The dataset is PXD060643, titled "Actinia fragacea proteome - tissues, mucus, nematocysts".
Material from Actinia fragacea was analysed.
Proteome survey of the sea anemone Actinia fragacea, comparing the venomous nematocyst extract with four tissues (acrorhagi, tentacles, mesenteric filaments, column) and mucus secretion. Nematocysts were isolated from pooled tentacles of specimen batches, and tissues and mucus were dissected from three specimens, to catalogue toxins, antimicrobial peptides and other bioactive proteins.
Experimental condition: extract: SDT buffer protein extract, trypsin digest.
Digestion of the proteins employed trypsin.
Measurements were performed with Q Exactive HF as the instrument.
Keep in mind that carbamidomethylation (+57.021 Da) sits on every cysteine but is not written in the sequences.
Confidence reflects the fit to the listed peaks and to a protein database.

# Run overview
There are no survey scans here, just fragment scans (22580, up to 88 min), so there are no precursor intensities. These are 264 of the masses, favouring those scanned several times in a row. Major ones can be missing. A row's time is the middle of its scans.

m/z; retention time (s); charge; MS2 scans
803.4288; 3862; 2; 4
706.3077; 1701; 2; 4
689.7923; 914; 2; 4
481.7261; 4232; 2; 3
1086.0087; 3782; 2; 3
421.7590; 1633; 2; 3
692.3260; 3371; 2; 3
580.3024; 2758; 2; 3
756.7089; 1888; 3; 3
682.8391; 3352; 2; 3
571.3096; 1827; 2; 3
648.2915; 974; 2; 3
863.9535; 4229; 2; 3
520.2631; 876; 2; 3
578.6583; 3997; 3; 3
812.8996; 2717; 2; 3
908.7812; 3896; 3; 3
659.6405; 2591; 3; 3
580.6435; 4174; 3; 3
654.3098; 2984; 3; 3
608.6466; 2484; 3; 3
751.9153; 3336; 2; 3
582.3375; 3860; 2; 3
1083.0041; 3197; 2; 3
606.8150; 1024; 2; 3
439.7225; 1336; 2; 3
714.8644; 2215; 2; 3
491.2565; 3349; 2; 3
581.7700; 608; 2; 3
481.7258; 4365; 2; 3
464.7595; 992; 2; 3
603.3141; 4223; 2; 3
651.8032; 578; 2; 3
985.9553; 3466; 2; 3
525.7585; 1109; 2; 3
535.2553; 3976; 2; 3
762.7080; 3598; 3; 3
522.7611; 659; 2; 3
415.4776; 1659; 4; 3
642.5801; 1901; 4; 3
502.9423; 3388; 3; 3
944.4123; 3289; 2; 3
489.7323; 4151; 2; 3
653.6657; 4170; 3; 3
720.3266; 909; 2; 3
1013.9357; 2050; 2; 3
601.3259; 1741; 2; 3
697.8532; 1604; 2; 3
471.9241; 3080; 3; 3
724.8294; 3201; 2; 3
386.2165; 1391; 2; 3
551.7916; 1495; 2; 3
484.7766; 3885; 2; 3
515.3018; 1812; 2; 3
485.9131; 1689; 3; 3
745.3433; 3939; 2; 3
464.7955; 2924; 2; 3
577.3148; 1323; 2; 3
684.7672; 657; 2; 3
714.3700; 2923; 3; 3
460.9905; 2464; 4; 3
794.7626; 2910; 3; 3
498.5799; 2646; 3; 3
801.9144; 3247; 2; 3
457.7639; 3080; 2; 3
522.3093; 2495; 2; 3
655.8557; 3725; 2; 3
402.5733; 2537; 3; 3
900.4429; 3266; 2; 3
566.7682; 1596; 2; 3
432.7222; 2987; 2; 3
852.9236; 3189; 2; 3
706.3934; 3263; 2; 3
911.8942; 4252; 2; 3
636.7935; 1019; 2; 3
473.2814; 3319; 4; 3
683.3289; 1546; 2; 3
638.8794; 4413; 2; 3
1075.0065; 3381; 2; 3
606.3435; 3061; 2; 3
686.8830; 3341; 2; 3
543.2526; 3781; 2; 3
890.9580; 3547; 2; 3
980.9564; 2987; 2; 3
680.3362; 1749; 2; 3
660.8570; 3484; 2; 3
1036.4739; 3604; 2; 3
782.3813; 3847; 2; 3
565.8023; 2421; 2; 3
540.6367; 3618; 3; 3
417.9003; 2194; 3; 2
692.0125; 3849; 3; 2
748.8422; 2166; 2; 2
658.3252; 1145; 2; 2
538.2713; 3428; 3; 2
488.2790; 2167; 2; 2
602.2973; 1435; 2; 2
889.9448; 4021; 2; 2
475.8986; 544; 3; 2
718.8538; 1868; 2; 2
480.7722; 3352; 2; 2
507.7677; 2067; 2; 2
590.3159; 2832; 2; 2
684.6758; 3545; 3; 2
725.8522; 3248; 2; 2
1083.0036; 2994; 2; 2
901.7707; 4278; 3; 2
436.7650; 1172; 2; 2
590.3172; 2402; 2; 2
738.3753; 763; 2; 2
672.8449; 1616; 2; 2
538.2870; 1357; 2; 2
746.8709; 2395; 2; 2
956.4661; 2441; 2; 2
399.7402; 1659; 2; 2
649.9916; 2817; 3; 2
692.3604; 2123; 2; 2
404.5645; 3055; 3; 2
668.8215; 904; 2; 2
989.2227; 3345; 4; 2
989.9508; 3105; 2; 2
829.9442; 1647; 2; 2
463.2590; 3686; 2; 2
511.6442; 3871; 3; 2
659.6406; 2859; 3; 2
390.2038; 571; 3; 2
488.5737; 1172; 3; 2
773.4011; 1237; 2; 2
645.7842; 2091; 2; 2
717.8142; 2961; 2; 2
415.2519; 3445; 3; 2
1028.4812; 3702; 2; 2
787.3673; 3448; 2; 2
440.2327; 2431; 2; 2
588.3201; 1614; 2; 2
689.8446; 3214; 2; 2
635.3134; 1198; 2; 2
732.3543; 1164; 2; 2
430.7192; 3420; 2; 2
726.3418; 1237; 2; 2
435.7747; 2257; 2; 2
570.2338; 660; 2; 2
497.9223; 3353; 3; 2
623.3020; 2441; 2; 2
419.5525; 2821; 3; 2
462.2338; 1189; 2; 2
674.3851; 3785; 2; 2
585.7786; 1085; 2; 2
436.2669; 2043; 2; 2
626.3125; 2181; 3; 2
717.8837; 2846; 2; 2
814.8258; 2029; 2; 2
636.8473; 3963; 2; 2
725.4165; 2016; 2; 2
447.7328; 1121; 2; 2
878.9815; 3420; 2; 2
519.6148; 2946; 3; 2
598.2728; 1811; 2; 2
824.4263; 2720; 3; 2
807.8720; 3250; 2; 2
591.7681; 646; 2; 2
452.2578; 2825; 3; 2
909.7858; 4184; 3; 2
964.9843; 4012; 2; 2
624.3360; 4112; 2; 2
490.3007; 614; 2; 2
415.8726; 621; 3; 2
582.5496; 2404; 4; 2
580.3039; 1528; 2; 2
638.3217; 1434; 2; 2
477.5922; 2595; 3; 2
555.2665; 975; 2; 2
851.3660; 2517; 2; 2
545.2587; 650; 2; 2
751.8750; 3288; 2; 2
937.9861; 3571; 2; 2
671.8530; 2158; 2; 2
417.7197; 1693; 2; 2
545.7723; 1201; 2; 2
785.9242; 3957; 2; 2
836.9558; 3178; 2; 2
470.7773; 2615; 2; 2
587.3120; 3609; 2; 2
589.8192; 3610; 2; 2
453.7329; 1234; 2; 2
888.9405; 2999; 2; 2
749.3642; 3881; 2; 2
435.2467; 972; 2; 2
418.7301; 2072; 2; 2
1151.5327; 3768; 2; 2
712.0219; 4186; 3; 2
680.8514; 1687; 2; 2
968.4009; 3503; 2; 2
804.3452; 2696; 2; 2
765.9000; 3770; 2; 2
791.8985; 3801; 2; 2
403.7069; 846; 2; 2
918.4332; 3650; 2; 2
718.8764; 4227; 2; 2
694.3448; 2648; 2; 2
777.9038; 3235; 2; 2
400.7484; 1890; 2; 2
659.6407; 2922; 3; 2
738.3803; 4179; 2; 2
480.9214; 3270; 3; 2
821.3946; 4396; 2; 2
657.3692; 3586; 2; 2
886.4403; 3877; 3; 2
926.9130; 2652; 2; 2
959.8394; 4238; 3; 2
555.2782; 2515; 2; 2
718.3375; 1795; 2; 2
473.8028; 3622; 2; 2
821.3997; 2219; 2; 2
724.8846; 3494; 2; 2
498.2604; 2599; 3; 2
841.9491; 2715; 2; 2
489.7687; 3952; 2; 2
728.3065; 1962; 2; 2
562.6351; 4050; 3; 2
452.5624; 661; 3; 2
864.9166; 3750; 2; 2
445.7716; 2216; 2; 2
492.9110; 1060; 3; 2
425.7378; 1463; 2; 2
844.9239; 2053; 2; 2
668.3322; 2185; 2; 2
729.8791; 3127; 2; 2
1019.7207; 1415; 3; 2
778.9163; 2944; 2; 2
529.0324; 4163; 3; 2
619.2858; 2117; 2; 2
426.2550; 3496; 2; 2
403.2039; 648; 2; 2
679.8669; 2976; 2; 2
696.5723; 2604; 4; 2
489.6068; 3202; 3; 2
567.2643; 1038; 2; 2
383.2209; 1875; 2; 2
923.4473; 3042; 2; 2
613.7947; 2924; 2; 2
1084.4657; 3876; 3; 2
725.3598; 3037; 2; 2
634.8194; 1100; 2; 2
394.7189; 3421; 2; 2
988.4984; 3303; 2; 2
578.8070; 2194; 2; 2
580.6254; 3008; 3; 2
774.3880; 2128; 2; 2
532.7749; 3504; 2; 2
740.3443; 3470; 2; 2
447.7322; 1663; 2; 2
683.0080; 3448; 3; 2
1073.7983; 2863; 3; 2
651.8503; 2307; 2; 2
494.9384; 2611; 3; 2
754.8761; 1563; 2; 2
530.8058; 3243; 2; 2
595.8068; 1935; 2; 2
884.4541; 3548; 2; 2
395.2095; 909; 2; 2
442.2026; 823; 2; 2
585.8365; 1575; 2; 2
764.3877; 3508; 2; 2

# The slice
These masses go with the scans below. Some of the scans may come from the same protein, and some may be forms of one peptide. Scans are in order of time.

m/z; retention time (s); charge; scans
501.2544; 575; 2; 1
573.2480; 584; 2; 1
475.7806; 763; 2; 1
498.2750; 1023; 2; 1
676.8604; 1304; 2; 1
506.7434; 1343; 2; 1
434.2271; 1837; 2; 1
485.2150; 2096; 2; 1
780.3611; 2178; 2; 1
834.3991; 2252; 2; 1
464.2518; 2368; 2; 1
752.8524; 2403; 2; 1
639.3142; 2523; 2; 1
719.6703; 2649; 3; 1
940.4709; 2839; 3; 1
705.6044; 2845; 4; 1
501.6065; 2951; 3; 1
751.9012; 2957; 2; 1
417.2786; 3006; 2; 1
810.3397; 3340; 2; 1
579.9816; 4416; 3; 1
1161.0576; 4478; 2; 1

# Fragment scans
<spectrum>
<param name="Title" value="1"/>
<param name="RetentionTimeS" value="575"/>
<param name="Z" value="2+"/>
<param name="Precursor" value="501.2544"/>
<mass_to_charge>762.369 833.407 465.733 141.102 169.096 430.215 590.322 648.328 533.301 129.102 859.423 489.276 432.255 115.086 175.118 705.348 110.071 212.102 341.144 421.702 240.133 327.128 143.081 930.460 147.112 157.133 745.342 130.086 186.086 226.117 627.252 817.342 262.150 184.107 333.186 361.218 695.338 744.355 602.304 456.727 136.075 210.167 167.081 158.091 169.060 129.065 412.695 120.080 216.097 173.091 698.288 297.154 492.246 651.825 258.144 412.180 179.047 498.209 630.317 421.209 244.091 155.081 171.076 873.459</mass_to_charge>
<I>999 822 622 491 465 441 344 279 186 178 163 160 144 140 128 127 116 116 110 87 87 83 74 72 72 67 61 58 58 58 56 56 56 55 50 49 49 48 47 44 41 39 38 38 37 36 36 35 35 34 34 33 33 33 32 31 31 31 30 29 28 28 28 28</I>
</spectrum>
Peptide: APAGDTGVSAR
Assignment confidence: 0.99
Fragment ions:
175.118 → y1
333.186 → y3
432.255 → y4
489.276 → y5
590.322 → y6
705.348 → y7
762.369 → y8
833.407 → y9
930.460 → y10
465.733 → y10++
169.096 → b2
240.133 → b3
297.154 → b4
412.180 → b5
158.091 → y1-NH3
744.355 → y8-H2O
745.342 → y8-NH3
456.727 → y10-H2O++
141.102 → a2
492.246 → p-H2O++
129.065 → internal AG
226.117 → internal PAG
244.091 → internal AGD
258.144 → internal TGV
341.144 → internal PAGD

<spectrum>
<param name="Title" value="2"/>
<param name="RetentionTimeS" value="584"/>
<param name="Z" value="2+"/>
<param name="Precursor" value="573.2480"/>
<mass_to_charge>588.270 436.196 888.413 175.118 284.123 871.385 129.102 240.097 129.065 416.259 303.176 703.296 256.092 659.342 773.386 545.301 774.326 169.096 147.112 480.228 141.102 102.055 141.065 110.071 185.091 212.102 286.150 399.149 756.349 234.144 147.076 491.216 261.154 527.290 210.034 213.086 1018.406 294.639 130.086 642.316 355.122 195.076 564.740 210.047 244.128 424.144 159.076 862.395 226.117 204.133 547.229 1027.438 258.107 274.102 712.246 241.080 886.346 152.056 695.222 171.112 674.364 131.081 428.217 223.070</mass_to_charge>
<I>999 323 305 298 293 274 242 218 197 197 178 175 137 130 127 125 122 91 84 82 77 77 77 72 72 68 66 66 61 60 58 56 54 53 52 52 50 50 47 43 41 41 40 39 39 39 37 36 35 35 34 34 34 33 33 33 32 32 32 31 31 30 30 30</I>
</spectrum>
Peptide: no confident match

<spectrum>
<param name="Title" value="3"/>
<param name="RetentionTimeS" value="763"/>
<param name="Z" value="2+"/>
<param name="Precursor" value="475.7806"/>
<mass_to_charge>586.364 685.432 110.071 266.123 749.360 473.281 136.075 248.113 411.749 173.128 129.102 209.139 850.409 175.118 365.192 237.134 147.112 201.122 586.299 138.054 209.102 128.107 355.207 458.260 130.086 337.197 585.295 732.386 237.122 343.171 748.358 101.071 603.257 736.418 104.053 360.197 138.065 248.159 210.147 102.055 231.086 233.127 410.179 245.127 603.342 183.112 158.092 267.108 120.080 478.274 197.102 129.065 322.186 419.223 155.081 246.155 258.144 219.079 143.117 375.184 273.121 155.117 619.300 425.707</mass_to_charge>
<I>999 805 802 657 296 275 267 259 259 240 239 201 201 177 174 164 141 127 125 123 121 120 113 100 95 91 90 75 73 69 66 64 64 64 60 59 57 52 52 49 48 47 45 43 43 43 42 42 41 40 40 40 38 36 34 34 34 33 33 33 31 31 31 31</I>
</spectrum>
Peptide: GAHVIINAR
Assignment confidence: 0.99
Fragment ions:
175.118 → y1
246.155 → y2
360.197 → y3
473.281 → y4
586.364 → y5
685.432 → y6
411.749 → y7++
129.065 → b2
266.123 → b3
365.192 → b4
478.274 → b5
158.092 → y1-NH3
343.171 → y3-NH3
248.113 → b3-H2O
101.071 → a2
337.197 → a4
209.102 → internal AH
209.139 → internal HV-CO
237.134 → internal HV
110.071 → immonium H

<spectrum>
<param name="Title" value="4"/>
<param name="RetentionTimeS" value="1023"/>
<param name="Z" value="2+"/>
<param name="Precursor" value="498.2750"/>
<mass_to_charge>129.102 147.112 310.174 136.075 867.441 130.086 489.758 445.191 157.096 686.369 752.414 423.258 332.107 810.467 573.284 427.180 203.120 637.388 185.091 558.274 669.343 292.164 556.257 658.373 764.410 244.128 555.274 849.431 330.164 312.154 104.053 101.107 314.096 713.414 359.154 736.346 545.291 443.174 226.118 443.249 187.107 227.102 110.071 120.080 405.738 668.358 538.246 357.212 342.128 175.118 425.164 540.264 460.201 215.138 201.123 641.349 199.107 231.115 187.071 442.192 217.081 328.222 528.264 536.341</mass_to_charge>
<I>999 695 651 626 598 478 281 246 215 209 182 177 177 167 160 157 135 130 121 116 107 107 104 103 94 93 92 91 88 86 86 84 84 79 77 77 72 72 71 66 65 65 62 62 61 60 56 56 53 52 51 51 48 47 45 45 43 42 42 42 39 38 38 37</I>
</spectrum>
Peptide: KDDTLLYK
Assignment confidence: 0.99
Fragment ions:
147.112 → y1
310.174 → y2
423.258 → y3
536.341 → y4
637.388 → y5
752.414 → y6
867.441 → y7
244.128 → b2
359.154 → b3
460.201 → b4
573.284 → b5
686.369 → b6
849.431 → b7
129.102 → y1-H2O
130.086 → y1-NH3
292.164 → y2-H2O
226.118 → b2-H2O
227.102 → b2-NH3
342.128 → b3-NH3
442.192 → b4-H2O
443.174 → b4-NH3
555.274 → b5-H2O
556.257 → b5-NH3
668.358 → b6-H2O
669.343 → b6-NH3
101.107 → a1
545.291 → a5
658.373 → a6
489.758 → p-NH3++
215.138 → internal TL
217.081 → internal DT
312.154 → internal DTL-H2O
314.096 → internal DDT-H2O
328.222 → internal TLL
330.164 → internal DTL
332.107 → internal DDT
443.249 → internal DTLL
445.191 → internal DDTL
136.075 → immonium Y

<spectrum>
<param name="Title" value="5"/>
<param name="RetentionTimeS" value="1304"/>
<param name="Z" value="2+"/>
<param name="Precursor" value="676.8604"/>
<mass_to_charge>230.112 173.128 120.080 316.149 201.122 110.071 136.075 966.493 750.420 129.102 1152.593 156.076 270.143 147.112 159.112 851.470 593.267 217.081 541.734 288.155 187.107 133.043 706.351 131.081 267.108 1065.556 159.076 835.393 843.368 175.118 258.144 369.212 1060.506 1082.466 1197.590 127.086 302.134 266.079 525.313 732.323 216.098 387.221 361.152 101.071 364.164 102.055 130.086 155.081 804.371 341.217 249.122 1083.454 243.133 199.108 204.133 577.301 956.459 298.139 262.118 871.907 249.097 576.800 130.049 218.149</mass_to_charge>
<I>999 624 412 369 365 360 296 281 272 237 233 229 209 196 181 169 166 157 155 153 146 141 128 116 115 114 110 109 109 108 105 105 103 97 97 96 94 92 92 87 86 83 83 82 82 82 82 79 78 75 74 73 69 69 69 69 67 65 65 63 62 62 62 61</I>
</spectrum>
Peptide: SLSVDTPQHLQK
Assignment confidence: 0.99
Fragment ions:
147.112 → y1
525.313 → y4
750.420 → y6
851.470 → y7
966.493 → y8
1065.556 → y9
1152.593 → y10
576.800 → y10++
201.122 → b2
288.155 → b3
387.221 → b4
129.102 → y1-H2O
130.086 → y1-NH3
258.144 → y2-NH3
270.143 → b3-H2O
369.212 → b4-H2O
173.128 → a2
298.139 → internal VDT-H2O
302.134 → internal SVD
316.149 → internal VDT
101.071 → immonium Q
110.071 → immonium H
577.301 → y10++ iso1

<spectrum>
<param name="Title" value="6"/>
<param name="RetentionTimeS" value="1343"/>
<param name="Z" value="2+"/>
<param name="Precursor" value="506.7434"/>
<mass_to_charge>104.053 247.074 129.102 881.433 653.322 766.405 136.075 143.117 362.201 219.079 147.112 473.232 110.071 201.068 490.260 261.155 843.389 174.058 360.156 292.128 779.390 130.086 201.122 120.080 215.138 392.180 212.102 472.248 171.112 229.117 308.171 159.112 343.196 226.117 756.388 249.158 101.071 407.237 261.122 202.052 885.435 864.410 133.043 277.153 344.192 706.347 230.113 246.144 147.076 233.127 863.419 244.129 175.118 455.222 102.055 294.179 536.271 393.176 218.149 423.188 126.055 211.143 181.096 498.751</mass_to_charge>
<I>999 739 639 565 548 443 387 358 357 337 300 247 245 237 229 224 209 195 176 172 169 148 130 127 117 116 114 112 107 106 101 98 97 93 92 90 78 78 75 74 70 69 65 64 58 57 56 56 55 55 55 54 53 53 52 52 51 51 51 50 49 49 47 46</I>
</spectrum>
Peptide: MDLYQTNK
Assignment confidence: 0.99
Fragment ions:
147.112 → y1
261.155 → y2
362.201 → y3
490.260 → y4
653.322 → y5
766.405 → y6
881.433 → y7
247.074 → b2
360.156 → b3
129.102 → y1-H2O
130.086 → y1-NH3
244.129 → y2-NH3
344.192 → y3-H2O
472.248 → y4-H2O
473.232 → y4-NH3
863.419 → y7-H2O
864.410 → y7-NH3
219.079 → a2
201.122 → internal DL-CO
212.102 → internal QT-H2O
229.117 → internal DL
230.113 → internal QT
249.158 → internal LY-CO
277.153 → internal LY
292.128 → internal YQ
392.180 → internal DLY
393.176 → internal YQT
101.071 → immonium Q
104.053 → immonium M
136.075 → immonium Y

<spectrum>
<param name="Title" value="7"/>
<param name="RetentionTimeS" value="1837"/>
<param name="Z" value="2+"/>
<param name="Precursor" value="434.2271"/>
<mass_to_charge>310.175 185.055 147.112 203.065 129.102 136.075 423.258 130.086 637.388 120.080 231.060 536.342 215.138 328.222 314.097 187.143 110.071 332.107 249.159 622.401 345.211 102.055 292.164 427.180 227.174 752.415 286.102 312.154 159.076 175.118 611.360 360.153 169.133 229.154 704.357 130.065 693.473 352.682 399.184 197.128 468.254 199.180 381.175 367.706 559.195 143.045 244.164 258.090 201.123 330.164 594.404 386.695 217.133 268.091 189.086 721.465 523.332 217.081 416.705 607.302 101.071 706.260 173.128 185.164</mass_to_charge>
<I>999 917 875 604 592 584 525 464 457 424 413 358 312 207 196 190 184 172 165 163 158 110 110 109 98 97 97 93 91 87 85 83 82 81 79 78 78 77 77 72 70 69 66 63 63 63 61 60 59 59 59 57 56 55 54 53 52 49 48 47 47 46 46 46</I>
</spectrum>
Relative to scan 4, the neutral mass is about 128.10 Da lighter. The peaks in common include scan 4's y1, y2, y3, y4, y5 and y6. Shifted by that mass: scan 4's b3 to 231.060 (b2 here), b4 to 332.107 (b3 here).
Peptide: DDTLLYK
Assignment confidence: 0.99
Fragment ions:
147.112 → y1
310.175 → y2
423.258 → y3
536.342 → y4
637.388 → y5
752.415 → y6
231.060 → b2
332.107 → b3
129.102 → y1-H2O
130.086 → y1-NH3
292.164 → y2-H2O
367.706 → y6-H2O++
314.097 → b3-H2O
427.180 → b4-H2O
203.065 → a2
187.143 → internal TL-CO
189.086 → internal DT-CO
197.128 → internal TL-H2O
199.180 → internal LL-CO
215.138 → internal TL
217.081 → internal DT
227.174 → internal LL
312.154 → internal DTL-H2O
328.222 → internal TLL
330.164 → internal DTL
136.075 → immonium Y

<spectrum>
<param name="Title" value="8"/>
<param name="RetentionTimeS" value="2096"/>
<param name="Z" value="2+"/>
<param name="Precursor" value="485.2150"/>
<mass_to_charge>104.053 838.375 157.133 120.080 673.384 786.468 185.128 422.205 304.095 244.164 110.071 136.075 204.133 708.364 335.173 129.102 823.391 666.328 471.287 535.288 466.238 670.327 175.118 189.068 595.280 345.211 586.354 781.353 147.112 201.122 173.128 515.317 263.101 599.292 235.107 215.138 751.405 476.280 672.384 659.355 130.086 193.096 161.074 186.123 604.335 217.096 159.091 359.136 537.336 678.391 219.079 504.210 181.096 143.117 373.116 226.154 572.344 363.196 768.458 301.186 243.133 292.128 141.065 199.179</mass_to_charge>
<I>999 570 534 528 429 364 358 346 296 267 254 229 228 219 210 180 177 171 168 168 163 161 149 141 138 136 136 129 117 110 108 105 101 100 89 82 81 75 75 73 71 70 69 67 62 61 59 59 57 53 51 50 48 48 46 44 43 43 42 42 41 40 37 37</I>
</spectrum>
Peptide: MGDMLSMGK
Assignment confidence: 0.99
Fragment ions:
147.112 → y1
204.133 → y2
335.173 → y3
422.205 → y4
535.288 → y5
666.328 → y6
781.353 → y7
838.375 → y8
189.068 → b2
304.095 → b3
129.102 → y1-H2O
130.086 → y1-NH3
186.123 → y2-H2O
161.074 → a2
104.053 → immonium M

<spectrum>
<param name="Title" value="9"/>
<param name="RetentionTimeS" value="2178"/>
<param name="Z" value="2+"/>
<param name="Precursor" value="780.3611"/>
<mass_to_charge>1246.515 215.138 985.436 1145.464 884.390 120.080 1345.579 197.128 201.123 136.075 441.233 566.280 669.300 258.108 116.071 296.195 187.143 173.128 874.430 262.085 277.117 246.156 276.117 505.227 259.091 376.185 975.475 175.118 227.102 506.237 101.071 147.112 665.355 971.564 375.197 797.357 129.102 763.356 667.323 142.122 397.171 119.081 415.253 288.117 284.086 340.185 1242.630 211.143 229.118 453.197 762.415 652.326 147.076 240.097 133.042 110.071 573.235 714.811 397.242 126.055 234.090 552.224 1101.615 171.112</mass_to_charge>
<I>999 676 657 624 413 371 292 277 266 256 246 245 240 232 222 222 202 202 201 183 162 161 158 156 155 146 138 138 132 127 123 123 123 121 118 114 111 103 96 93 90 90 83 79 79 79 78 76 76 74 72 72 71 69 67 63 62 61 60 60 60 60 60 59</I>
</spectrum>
Peptide: LTVTCTSQYMEAR
Assignment confidence: 0.99
Fragment ions:
175.118 → y1
246.156 → y2
375.197 → y3
506.237 → y4
669.300 → y5
797.357 → y6
884.390 → y7
985.436 → y8
1145.464 → y9
573.235 → y9++
1246.515 → y10
1345.579 → y11
215.138 → b2
415.253 → b4
763.356 → b7
714.811 → y12-H2O++
197.128 → b2-H2O
296.195 → b3-H2O
397.242 → b4-H2O
187.143 → a2
173.128 → internal TV-CO
201.123 → internal TV
234.090 → internal TC-CO
262.085 → internal TC
101.071 → immonium Q
133.042 → immonium C(cam)
136.075 → immonium Y

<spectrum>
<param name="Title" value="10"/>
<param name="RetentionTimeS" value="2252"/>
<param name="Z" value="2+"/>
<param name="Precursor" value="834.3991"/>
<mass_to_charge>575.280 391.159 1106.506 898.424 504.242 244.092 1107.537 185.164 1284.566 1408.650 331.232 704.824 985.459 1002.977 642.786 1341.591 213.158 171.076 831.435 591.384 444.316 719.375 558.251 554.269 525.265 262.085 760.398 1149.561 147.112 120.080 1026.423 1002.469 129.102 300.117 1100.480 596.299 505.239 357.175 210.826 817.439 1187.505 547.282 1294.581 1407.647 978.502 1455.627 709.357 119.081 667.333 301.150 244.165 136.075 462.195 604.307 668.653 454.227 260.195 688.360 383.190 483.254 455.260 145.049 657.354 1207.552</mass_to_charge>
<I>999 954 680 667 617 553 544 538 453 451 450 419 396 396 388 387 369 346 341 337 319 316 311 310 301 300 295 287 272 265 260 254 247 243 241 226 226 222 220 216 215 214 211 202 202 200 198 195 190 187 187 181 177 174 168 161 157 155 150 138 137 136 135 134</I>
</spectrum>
Peptide: IVNGPSDSPFEGGTYK
Assignment confidence: 0.99
Fragment ions:
147.112 → y1
525.265 → y5
898.424 → y8
985.459 → y9
1100.480 → y10
1187.505 → y11
1284.566 → y12
642.786 → y12++
1341.591 → y13
1455.627 → y14
213.158 → b2
129.102 → y1-H2O
185.164 → a2
244.092 → internal EGG
300.117 → internal PSD
391.159 → internal FEGG
120.080 → immonium F
136.075 → immonium Y

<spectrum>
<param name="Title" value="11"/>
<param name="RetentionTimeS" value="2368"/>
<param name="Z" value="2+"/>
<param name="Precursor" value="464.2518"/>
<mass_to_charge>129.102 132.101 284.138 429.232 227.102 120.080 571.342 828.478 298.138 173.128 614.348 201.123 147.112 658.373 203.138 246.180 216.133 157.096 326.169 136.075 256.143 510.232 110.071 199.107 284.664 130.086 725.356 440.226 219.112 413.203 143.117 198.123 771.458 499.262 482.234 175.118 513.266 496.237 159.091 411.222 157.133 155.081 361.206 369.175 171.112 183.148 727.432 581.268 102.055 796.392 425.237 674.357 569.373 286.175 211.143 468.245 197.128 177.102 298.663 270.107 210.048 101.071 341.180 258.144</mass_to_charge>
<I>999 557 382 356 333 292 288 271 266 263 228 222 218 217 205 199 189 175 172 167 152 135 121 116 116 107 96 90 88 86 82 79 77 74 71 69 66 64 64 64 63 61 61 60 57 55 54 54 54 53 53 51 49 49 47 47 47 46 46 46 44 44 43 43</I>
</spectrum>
Peptide: SKPWPEAL
Assignment confidence: 0.98
Fragment ions:
132.101 → y1
203.138 → y2
429.232 → y4
216.133 → b2
499.262 → b4
298.663 → b5++
725.356 → b6
796.392 → b7
411.222 → y4-H2O
198.123 → b2-H2O
199.107 → b2-NH3
482.234 → b4-NH3
298.138 → internal PEA
510.232 → internal PWPE
581.268 → internal PWPEA
102.055 → immonium E
159.091 → immonium W

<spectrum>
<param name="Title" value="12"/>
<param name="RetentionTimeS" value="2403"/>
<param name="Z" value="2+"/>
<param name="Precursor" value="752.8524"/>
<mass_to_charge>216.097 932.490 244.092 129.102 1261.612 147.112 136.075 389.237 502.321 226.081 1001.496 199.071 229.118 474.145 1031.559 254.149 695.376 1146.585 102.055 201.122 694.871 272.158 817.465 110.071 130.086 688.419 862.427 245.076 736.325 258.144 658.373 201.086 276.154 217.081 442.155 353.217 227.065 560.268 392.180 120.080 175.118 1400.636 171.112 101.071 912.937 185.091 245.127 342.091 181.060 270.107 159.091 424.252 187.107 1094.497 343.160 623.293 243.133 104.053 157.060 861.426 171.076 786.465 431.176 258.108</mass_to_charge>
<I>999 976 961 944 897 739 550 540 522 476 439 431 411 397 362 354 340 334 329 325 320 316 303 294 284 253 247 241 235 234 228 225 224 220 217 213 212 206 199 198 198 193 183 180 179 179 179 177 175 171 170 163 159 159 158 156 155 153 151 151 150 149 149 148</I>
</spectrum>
Peptide: NEDDVDESVILEK
Assignment confidence: 0.99
Fragment ions:
147.112 → y1
276.154 → y2
389.237 → y3
502.321 → y4
688.419 → y6
817.465 → y7
932.490 → y8
1031.559 → y9
1146.585 → y10
1261.612 → y11
244.092 → b2
474.145 → b4
129.102 → y1-H2O
130.086 → y1-NH3
258.144 → y2-H2O
226.081 → b2-H2O
227.065 → b2-NH3
342.091 → b3-NH3
216.097 → a2
187.107 → internal SV
199.071 → internal ES-H2O
217.081 → internal ES
243.133 → internal LE
245.076 → internal ED
431.176 → internal VDES
102.055 → immonium E

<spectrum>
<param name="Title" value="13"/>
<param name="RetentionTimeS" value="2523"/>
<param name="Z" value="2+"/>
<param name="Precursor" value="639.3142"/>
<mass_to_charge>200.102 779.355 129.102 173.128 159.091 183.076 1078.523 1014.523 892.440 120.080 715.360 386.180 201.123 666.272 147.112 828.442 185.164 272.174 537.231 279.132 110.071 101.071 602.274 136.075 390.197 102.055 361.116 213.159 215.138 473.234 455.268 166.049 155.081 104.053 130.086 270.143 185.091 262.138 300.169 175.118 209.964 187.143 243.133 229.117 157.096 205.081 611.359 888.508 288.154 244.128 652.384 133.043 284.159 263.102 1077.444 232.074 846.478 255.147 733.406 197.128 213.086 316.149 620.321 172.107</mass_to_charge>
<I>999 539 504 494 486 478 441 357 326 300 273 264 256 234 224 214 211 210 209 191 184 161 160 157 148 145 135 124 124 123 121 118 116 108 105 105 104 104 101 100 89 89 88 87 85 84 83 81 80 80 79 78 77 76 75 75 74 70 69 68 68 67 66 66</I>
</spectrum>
Peptide: AQWLLEM(+15.99)GADK
Assignment confidence: 0.99
Fragment ions:
147.112 → y1
262.138 → y2
390.197 → y4
537.231 → y5
666.272 → y6
779.355 → y7
892.440 → y8
1078.523 → y9
200.102 → b2
386.180 → b3
129.102 → y1-H2O
130.086 → y1-NH3
244.128 → y2-H2O
316.149 → y3-NH3
473.234 → y5-CH4SO
602.274 → y6-CH4SO
715.360 → y7-CH4SO
828.442 → y8-CH4SO
1014.523 → y9-CH4SO
183.076 → b2-NH3
172.107 → a2
215.138 → internal LE-CO
243.133 → internal LE
272.174 → internal WL-CO
300.169 → internal WL
101.071 → immonium Q
102.055 → immonium E
104.053 → immonium M
159.091 → immonium W

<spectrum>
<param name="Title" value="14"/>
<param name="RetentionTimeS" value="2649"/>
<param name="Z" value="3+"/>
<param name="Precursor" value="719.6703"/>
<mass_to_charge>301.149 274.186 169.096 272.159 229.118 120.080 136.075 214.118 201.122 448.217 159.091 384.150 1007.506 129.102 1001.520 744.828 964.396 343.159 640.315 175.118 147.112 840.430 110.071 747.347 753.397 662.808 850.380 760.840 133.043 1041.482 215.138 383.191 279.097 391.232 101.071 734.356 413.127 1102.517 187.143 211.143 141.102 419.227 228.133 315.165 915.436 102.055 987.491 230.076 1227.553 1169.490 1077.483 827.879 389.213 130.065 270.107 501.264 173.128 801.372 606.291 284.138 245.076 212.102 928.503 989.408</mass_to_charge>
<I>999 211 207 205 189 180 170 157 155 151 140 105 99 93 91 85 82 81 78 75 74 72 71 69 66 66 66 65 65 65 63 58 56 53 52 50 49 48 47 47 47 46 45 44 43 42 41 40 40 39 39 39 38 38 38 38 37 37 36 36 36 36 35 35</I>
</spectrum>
Peptide: EVICHASAWDFSINHDVR picked at isotope +1
Assignment confidence: 0.99
Fragment ions:
175.118 → y1
274.186 → y2
389.213 → y3
640.315 → y5
753.397 → y6
840.430 → y7
987.491 → y8
1102.517 → y9
827.879 → y14++
229.118 → b2
1169.490 → b10
850.380 → b8-H2O
102.055 → a1
201.122 → a2
315.165 → internal SIN
110.071 → immonium H
120.080 → immonium F
133.043 → immonium C(cam)
159.091 → immonium W

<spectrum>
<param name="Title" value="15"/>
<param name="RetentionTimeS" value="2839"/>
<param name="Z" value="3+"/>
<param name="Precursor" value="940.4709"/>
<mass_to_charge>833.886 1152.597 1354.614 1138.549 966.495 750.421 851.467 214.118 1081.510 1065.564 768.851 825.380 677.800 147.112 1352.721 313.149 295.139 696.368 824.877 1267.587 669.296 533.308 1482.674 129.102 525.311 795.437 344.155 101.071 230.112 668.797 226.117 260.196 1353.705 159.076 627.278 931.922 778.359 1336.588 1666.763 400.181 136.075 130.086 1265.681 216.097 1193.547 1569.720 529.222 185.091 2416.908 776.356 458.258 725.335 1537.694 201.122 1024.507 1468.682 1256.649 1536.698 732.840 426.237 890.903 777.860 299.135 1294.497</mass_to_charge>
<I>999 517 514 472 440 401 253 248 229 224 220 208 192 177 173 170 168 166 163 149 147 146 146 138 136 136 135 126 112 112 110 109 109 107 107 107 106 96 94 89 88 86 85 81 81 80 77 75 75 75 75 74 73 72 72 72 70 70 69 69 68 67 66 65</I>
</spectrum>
Relative to scan 5, the neutral mass is about 1466.68 Da heavier. Recurring here: that scan's y1, y4, y6, y7, y8, y9 and y10.
Peptide: TGANPGFHEAVGDTLSLSVDTPQHLQK
Assignment confidence: 0.98
Fragment ions:
147.112 → y1
525.311 → y4
750.421 → y6
851.467 → y7
426.237 → y7++
966.495 → y8
1065.564 → y9
1152.597 → y10
1265.681 → y11
1352.721 → y12
159.076 → b2
230.112 → b3
344.155 → b4
1081.510 → b11
627.278 → b13++
677.800 → b14++
777.860 → b16++
129.102 → y1-H2O
130.086 → y1-NH3
1336.588 → b14-H2O
668.797 → b14-H2O++
725.335 → b15-H2O++
1536.698 → b16-H2O
1537.694 → b16-NH3
768.851 → b16-H2O++
201.122 → internal LS
226.117 → internal PQ
101.071 → immonium Q
669.296 → b14-H2O++ iso1
778.359 → b16++ iso1

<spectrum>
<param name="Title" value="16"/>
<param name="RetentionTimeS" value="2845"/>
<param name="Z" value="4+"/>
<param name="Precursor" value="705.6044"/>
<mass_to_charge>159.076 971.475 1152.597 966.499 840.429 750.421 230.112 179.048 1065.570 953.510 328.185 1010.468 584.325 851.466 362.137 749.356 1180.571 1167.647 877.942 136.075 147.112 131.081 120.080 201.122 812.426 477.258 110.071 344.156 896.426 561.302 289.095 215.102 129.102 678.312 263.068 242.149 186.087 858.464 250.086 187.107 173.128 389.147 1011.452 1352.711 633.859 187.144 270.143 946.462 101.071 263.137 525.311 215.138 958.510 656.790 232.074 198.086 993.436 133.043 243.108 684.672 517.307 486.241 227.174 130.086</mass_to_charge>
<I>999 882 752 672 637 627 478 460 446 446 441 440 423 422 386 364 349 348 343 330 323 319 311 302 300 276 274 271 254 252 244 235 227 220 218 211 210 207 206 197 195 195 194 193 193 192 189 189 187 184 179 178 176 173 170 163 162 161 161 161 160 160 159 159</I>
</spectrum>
Same neutral mass as scan 15, in a different charge state and at about the same time. The peaks in common include scan 15's y1, y4, y6, y7, y8, y9, y10 and y12.
Peptide: TGANPGFHEAVGDTLSLSVDTPQHLQK
Assignment confidence: 0.90
Fragment ions:
147.112 → y1
525.311 → y4
750.421 → y6
851.466 → y7
966.499 → y8
1065.570 → y9
1152.597 → y10
1352.711 → y12
561.302 → y15+++
159.076 → b2
230.112 → b3
344.156 → b4
129.102 → y1-H2O
130.086 → y1-NH3
131.081 → a2
243.108 → internal GAN
101.071 → immonium Q
110.071 → immonium H
120.080 → immonium F

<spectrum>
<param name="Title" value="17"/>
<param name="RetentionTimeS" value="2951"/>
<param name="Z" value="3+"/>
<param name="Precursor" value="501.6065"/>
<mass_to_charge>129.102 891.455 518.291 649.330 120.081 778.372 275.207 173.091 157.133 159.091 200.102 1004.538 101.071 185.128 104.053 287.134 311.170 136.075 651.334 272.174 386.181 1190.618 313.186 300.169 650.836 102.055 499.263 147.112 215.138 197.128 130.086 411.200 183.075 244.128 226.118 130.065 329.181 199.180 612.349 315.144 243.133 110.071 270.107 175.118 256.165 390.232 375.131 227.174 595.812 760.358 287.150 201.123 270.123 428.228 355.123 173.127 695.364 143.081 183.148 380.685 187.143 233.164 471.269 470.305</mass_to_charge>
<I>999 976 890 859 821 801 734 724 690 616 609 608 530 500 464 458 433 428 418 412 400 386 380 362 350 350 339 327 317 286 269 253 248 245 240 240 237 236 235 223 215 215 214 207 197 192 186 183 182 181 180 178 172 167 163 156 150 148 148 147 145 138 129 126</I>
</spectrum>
Against scan 13, this peptide measures about 225.18 Da heavier. The peaks in common include scan 13's y1. Shifted by that mass: that scan's y6 to 891.455 (y8 here), y7 to 1004.538 (y9 here).
Peptide: IAQWLLEMGADKK
Assignment confidence: 0.99
Fragment ions:
147.112 → y1
275.207 → y2
390.232 → y3
518.291 → y5
649.330 → y6
778.372 → y7
891.455 → y8
1004.538 → y9
1190.618 → y10
595.812 → y10++
695.364 → y12++
185.128 → b2
313.186 → b3
499.263 → b4
612.349 → b5
129.102 → y1-H2O
130.086 → y1-NH3
760.358 → y7-H2O
380.685 → y7-H2O++
650.836 → y11-H2O++
651.334 → y11-NH3++
157.133 → a2
471.269 → a4
199.180 → internal LL-CO
200.102 → internal AQ
215.138 → internal LE-CO
227.174 → internal LL
243.133 → internal LE
244.128 → internal DK
272.174 → internal WL-CO
287.150 → internal QW-CO
300.169 → internal WL
315.144 → internal QW
375.131 → internal MGAD
386.181 → internal AQW
428.228 → internal QWL
101.071 → immonium Q
102.055 → immonium E
104.053 → immonium M
159.091 → immonium W

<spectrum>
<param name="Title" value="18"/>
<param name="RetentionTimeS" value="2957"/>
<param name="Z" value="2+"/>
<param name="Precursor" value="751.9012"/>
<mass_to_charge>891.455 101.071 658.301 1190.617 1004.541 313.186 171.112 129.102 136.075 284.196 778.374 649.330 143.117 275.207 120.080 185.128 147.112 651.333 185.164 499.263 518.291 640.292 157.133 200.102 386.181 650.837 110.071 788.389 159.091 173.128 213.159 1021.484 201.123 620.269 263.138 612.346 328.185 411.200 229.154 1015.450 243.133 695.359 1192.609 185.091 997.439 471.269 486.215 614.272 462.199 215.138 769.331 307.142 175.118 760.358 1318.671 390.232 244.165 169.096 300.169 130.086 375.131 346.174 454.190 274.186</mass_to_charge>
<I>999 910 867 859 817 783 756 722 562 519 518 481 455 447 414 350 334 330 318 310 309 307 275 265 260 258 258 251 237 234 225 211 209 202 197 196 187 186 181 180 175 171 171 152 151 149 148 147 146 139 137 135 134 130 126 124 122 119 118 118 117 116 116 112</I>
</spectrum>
The same neutral mass as scan 17, at another charge and at about the same time. The peaks in common include scan 17's y3, y5, y6, y7, y8, y9, y10 and y12++.
Peptide: IAQWLLEMGADKK
Assignment confidence: 0.90
Fragment ions:
147.112 → y1
275.207 → y2
390.232 → y3
518.291 → y5
649.330 → y6
778.374 → y7
891.455 → y8
1004.541 → y9
1190.617 → y10
1318.671 → y11
695.359 → y12++
185.128 → b2
313.186 → b3
499.263 → b4
612.346 → b5
129.102 → y1-H2O
130.086 → y1-NH3
760.358 → y7-H2O
650.837 → y11-H2O++
651.333 → y11-NH3++
157.133 → a2
471.269 → a4
200.102 → internal AQ
215.138 → internal LE-CO
243.133 → internal LE
300.169 → internal WL
375.131 → internal MGAD
386.181 → internal AQW
101.071 → immonium Q
159.091 → immonium W

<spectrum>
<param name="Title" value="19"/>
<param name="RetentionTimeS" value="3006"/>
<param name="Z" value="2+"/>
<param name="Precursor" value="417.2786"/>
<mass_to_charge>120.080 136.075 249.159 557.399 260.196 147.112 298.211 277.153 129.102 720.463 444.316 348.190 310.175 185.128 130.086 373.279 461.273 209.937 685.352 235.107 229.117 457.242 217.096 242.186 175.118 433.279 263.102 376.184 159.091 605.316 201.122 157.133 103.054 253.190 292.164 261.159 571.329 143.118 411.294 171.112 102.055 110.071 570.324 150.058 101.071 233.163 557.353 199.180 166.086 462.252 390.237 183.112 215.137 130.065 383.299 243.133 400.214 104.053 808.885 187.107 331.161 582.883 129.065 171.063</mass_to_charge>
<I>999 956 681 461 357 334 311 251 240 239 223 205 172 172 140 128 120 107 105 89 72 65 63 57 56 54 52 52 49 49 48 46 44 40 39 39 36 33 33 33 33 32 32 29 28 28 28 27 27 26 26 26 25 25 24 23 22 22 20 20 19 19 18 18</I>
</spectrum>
Peptide: LYIAILK
Assignment confidence: 0.99
Fragment ions:
147.112 → y1
260.196 → y2
373.279 → y3
444.316 → y4
557.399 → y5
720.463 → y6
277.153 → b2
390.237 → b3
461.273 → b4
129.102 → y1-H2O
130.086 → y1-NH3
242.186 → y2-H2O
249.159 → a2
433.279 → a4
157.133 → internal IA-CO
185.128 → internal IA
298.211 → internal IAI
348.190 → internal YIA
411.294 → internal IAIL
136.075 → immonium Y

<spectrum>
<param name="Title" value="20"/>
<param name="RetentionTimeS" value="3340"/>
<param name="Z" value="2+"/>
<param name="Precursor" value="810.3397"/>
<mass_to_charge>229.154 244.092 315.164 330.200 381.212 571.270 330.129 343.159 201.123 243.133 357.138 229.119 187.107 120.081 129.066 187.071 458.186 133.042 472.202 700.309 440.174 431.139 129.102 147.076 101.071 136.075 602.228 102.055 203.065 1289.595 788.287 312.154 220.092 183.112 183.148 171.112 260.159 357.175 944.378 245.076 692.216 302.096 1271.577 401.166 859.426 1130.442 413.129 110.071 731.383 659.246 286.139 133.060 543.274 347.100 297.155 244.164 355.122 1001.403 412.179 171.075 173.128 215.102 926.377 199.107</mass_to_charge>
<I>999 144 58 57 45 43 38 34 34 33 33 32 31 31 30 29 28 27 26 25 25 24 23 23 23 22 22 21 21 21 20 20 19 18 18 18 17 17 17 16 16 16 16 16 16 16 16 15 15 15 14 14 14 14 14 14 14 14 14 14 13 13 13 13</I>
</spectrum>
Peptide: GADVDLEDEGECTPL
Assignment confidence: 0.99
Fragment ions:
229.154 → y2
330.200 → y3
129.066 → b2
244.092 → b3
343.159 → b4
458.186 → b5
571.270 → b6
700.309 → b7
944.378 → b9
1001.403 → b10
1130.442 → b11
440.174 → b5-H2O
926.377 → b9-H2O
101.071 → a2
315.164 → a4
543.274 → a6
171.112 → internal TP-CO
187.071 → internal AD
187.107 → internal DV-CO
199.107 → internal TP
201.123 → internal DL-CO
215.102 → internal DV
229.119 → internal DL
243.133 → internal LE
245.076 → internal ED
286.139 → internal ADV
302.096 → internal DEG
330.129 → internal DVD
347.100 → internal GEC
401.166 → internal ADVD
431.139 → internal EDEG
102.055 → immonium E
133.042 → immonium C(cam)

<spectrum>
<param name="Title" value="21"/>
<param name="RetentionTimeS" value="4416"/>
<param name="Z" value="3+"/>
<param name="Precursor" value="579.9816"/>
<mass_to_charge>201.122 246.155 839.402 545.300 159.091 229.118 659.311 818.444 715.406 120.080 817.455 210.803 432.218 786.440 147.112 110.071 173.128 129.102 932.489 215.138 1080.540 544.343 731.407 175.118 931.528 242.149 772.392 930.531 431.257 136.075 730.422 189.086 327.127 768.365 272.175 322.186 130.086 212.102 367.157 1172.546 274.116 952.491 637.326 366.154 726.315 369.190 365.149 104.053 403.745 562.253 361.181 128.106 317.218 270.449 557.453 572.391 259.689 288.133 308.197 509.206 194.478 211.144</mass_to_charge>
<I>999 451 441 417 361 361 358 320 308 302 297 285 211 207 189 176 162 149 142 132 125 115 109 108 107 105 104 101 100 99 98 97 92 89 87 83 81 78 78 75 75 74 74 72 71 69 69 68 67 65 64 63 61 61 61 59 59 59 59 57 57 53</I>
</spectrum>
Peptide: IDTHIGMAIAGLLADAR
Assignment confidence: 0.99
Fragment ions:
175.118 → y1
246.155 → y2
361.181 → y3
432.218 → y4
545.300 → y5
715.406 → y7
786.440 → y8
229.118 → b2
637.326 → b6
768.365 → b7
839.402 → b8
952.491 → b9
1080.540 → b11
201.122 → a2
242.149 → internal IAG
104.053 → immonium M
110.071 → immonium H

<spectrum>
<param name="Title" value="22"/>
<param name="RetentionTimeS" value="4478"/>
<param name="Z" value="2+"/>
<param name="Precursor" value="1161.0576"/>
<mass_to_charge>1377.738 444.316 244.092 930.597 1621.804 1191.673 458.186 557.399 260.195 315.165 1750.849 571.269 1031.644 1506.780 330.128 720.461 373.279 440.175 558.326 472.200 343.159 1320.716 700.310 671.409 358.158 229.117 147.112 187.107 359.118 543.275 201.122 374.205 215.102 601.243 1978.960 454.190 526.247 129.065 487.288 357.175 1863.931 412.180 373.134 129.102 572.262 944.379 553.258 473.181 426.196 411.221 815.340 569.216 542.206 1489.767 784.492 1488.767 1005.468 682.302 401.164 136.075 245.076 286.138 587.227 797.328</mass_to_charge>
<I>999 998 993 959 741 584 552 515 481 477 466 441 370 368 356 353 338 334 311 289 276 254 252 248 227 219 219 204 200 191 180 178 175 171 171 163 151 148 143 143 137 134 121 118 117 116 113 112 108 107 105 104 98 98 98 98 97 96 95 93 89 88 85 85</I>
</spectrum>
Relative to scan 20, the neutral mass is about 701.44 Da heavier. The peaks in common include scan 20's b2, b3, b4, b5, b6, b7 and b9. Shifted by that mass: that scan's y2 to 930.597 (y8 here), y3 to 1031.644 (y9 here).
Peptide: GADVDLEDEGECTPLYIAILK
Assignment confidence: 0.90
Fragment ions:
147.112 → y1
260.195 → y2
373.279 → y3
444.316 → y4
557.399 → y5
720.461 → y6
930.597 → y8
1031.644 → y9
1191.673 → y10
1320.716 → y11
1377.738 → y12
1506.780 → y13
1621.804 → y14
1750.849 → y15
1863.931 → y16
1978.960 → y17
129.065 → b2
244.092 → b3
343.159 → b4
458.186 → b5
571.269 → b6
700.310 → b7
815.340 → b8
944.379 → b9
129.102 → y1-H2O
1488.767 → y13-H2O
440.175 → b5-H2O
553.258 → b6-H2O
682.302 → b7-H2O
797.328 → b8-H2O
315.165 → a4
543.275 → a6
187.107 → internal DV-CO
201.122 → internal DL-CO
215.102 → internal DV
229.117 → internal DL
245.076 → internal ED
286.138 → internal ADV
330.128 → internal DVD
358.158 → internal DLE
374.205 → internal PLY
401.164 → internal ADVD
487.288 → internal PLYI
558.326 → internal PLYIA
671.409 → internal PLYIAI
136.075 → immonium Y
1489.767 → y13-H2O iso1

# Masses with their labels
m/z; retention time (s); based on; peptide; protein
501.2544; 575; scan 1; APAGDTGVSAR; Drebrin-like protein B (A0A6P8I2N6)
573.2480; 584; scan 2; unassigned; -
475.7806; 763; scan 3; GAHVIINAR; Drebrin-like protein B (A0A6P8I2N6)
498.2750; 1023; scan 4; KDDTLLYK; ZP domain-containing protein-like (A0A6P8H8V9)
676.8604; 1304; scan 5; SLSVDTPQHLQK; Angiotensin-converting enzyme (A0A6P8IMP8)
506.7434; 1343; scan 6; MDLYQTNK; ZP domain-containing protein-like (A0A6P8H8V9)
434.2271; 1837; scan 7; DDTLLYK; ZP domain-containing protein-like (A0A6P8H8V9)
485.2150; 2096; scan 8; MGDMLSMGK; Angiotensin-converting enzyme (A0A6P8IMP8)
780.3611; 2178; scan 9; LTVTCTSQYMEAR; ZP domain-containing protein-like (A0A6P8H8V9)
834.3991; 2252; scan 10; IVNGPSDSPFEGGTYK; Ubiquitin-conjugating enzyme E2 N (A0A6P8IHZ7)
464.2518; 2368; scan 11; SKPWPEAL; Angiotensin-converting enzyme (A0A6P8IMP8)
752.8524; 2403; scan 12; NEDDVDESVILEK; Drebrin-like protein B (A0A6P8I2N6)
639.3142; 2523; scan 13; AQWLLEM(+15.99)GADK; Myotrophin-like (A0A6P8J7P5)
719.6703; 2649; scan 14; EVICHASAWDFSINHDVR picked at isotope +1; Angiotensin-converting enzyme (A0A6P8IMP8)
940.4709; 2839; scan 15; TGANPGFHEAVGDTLSLSVDTPQHLQK; Angiotensin-converting enzyme (A0A6P8IMP8)
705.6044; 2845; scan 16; TGANPGFHEAVGDTLSLSVDTPQHLQK; Angiotensin-converting enzyme (A0A6P8IMP8)
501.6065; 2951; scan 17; IAQWLLEMGADKK; Myotrophin-like (A0A6P8J7P5)
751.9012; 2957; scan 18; IAQWLLEMGADKK; Myotrophin-like (A0A6P8J7P5)
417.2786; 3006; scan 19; LYIAILK; Myotrophin-like (A0A6P8J7P5)
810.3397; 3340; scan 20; GADVDLEDEGECTPL; Myotrophin-like (A0A6P8J7P5)
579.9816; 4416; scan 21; IDTHIGMAIAGLLADAR; Proteasome subunit alpha type (A0A6P8IEI2)
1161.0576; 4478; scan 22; GADVDLEDEGECTPLYIAILK; Myotrophin-like (A0A6P8J7P5)

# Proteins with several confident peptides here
- Scans 1, 3 and 12: 3 peptides of Drebrin-like protein B (LOC116297894, A0A6P8I2N6, Actinia tenebrosa). These scans cover residues 110-131 and 455-465 of its 594 residues.
- Scans 4, 6, 7 and 9: 4 peptides of ZP domain-containing protein-like (LOC116286477, A0A6P8H8V9, Actinia tenebrosa). These scans cover residues 49-61, 177-184 and 246-253 of its 392 residues.
- Scans 5, 8, 11, 14, 15 and 16: 5 peptides of Angiotensin-converting enzyme (LOC116302489, A0A6P8IMP8, Actinia tenebrosa). These scans cover residues 357-374, 411-437 and 570-586 of its 660 residues.
- Scans 13, 17, 18, 19, 20 and 22: 5 peptides of Myotrophin-like (LOC116307112, A0A6P8J7P5, Actinia tenebrosa). These scans cover residues 57-77 and 82-94 of its 117 residues.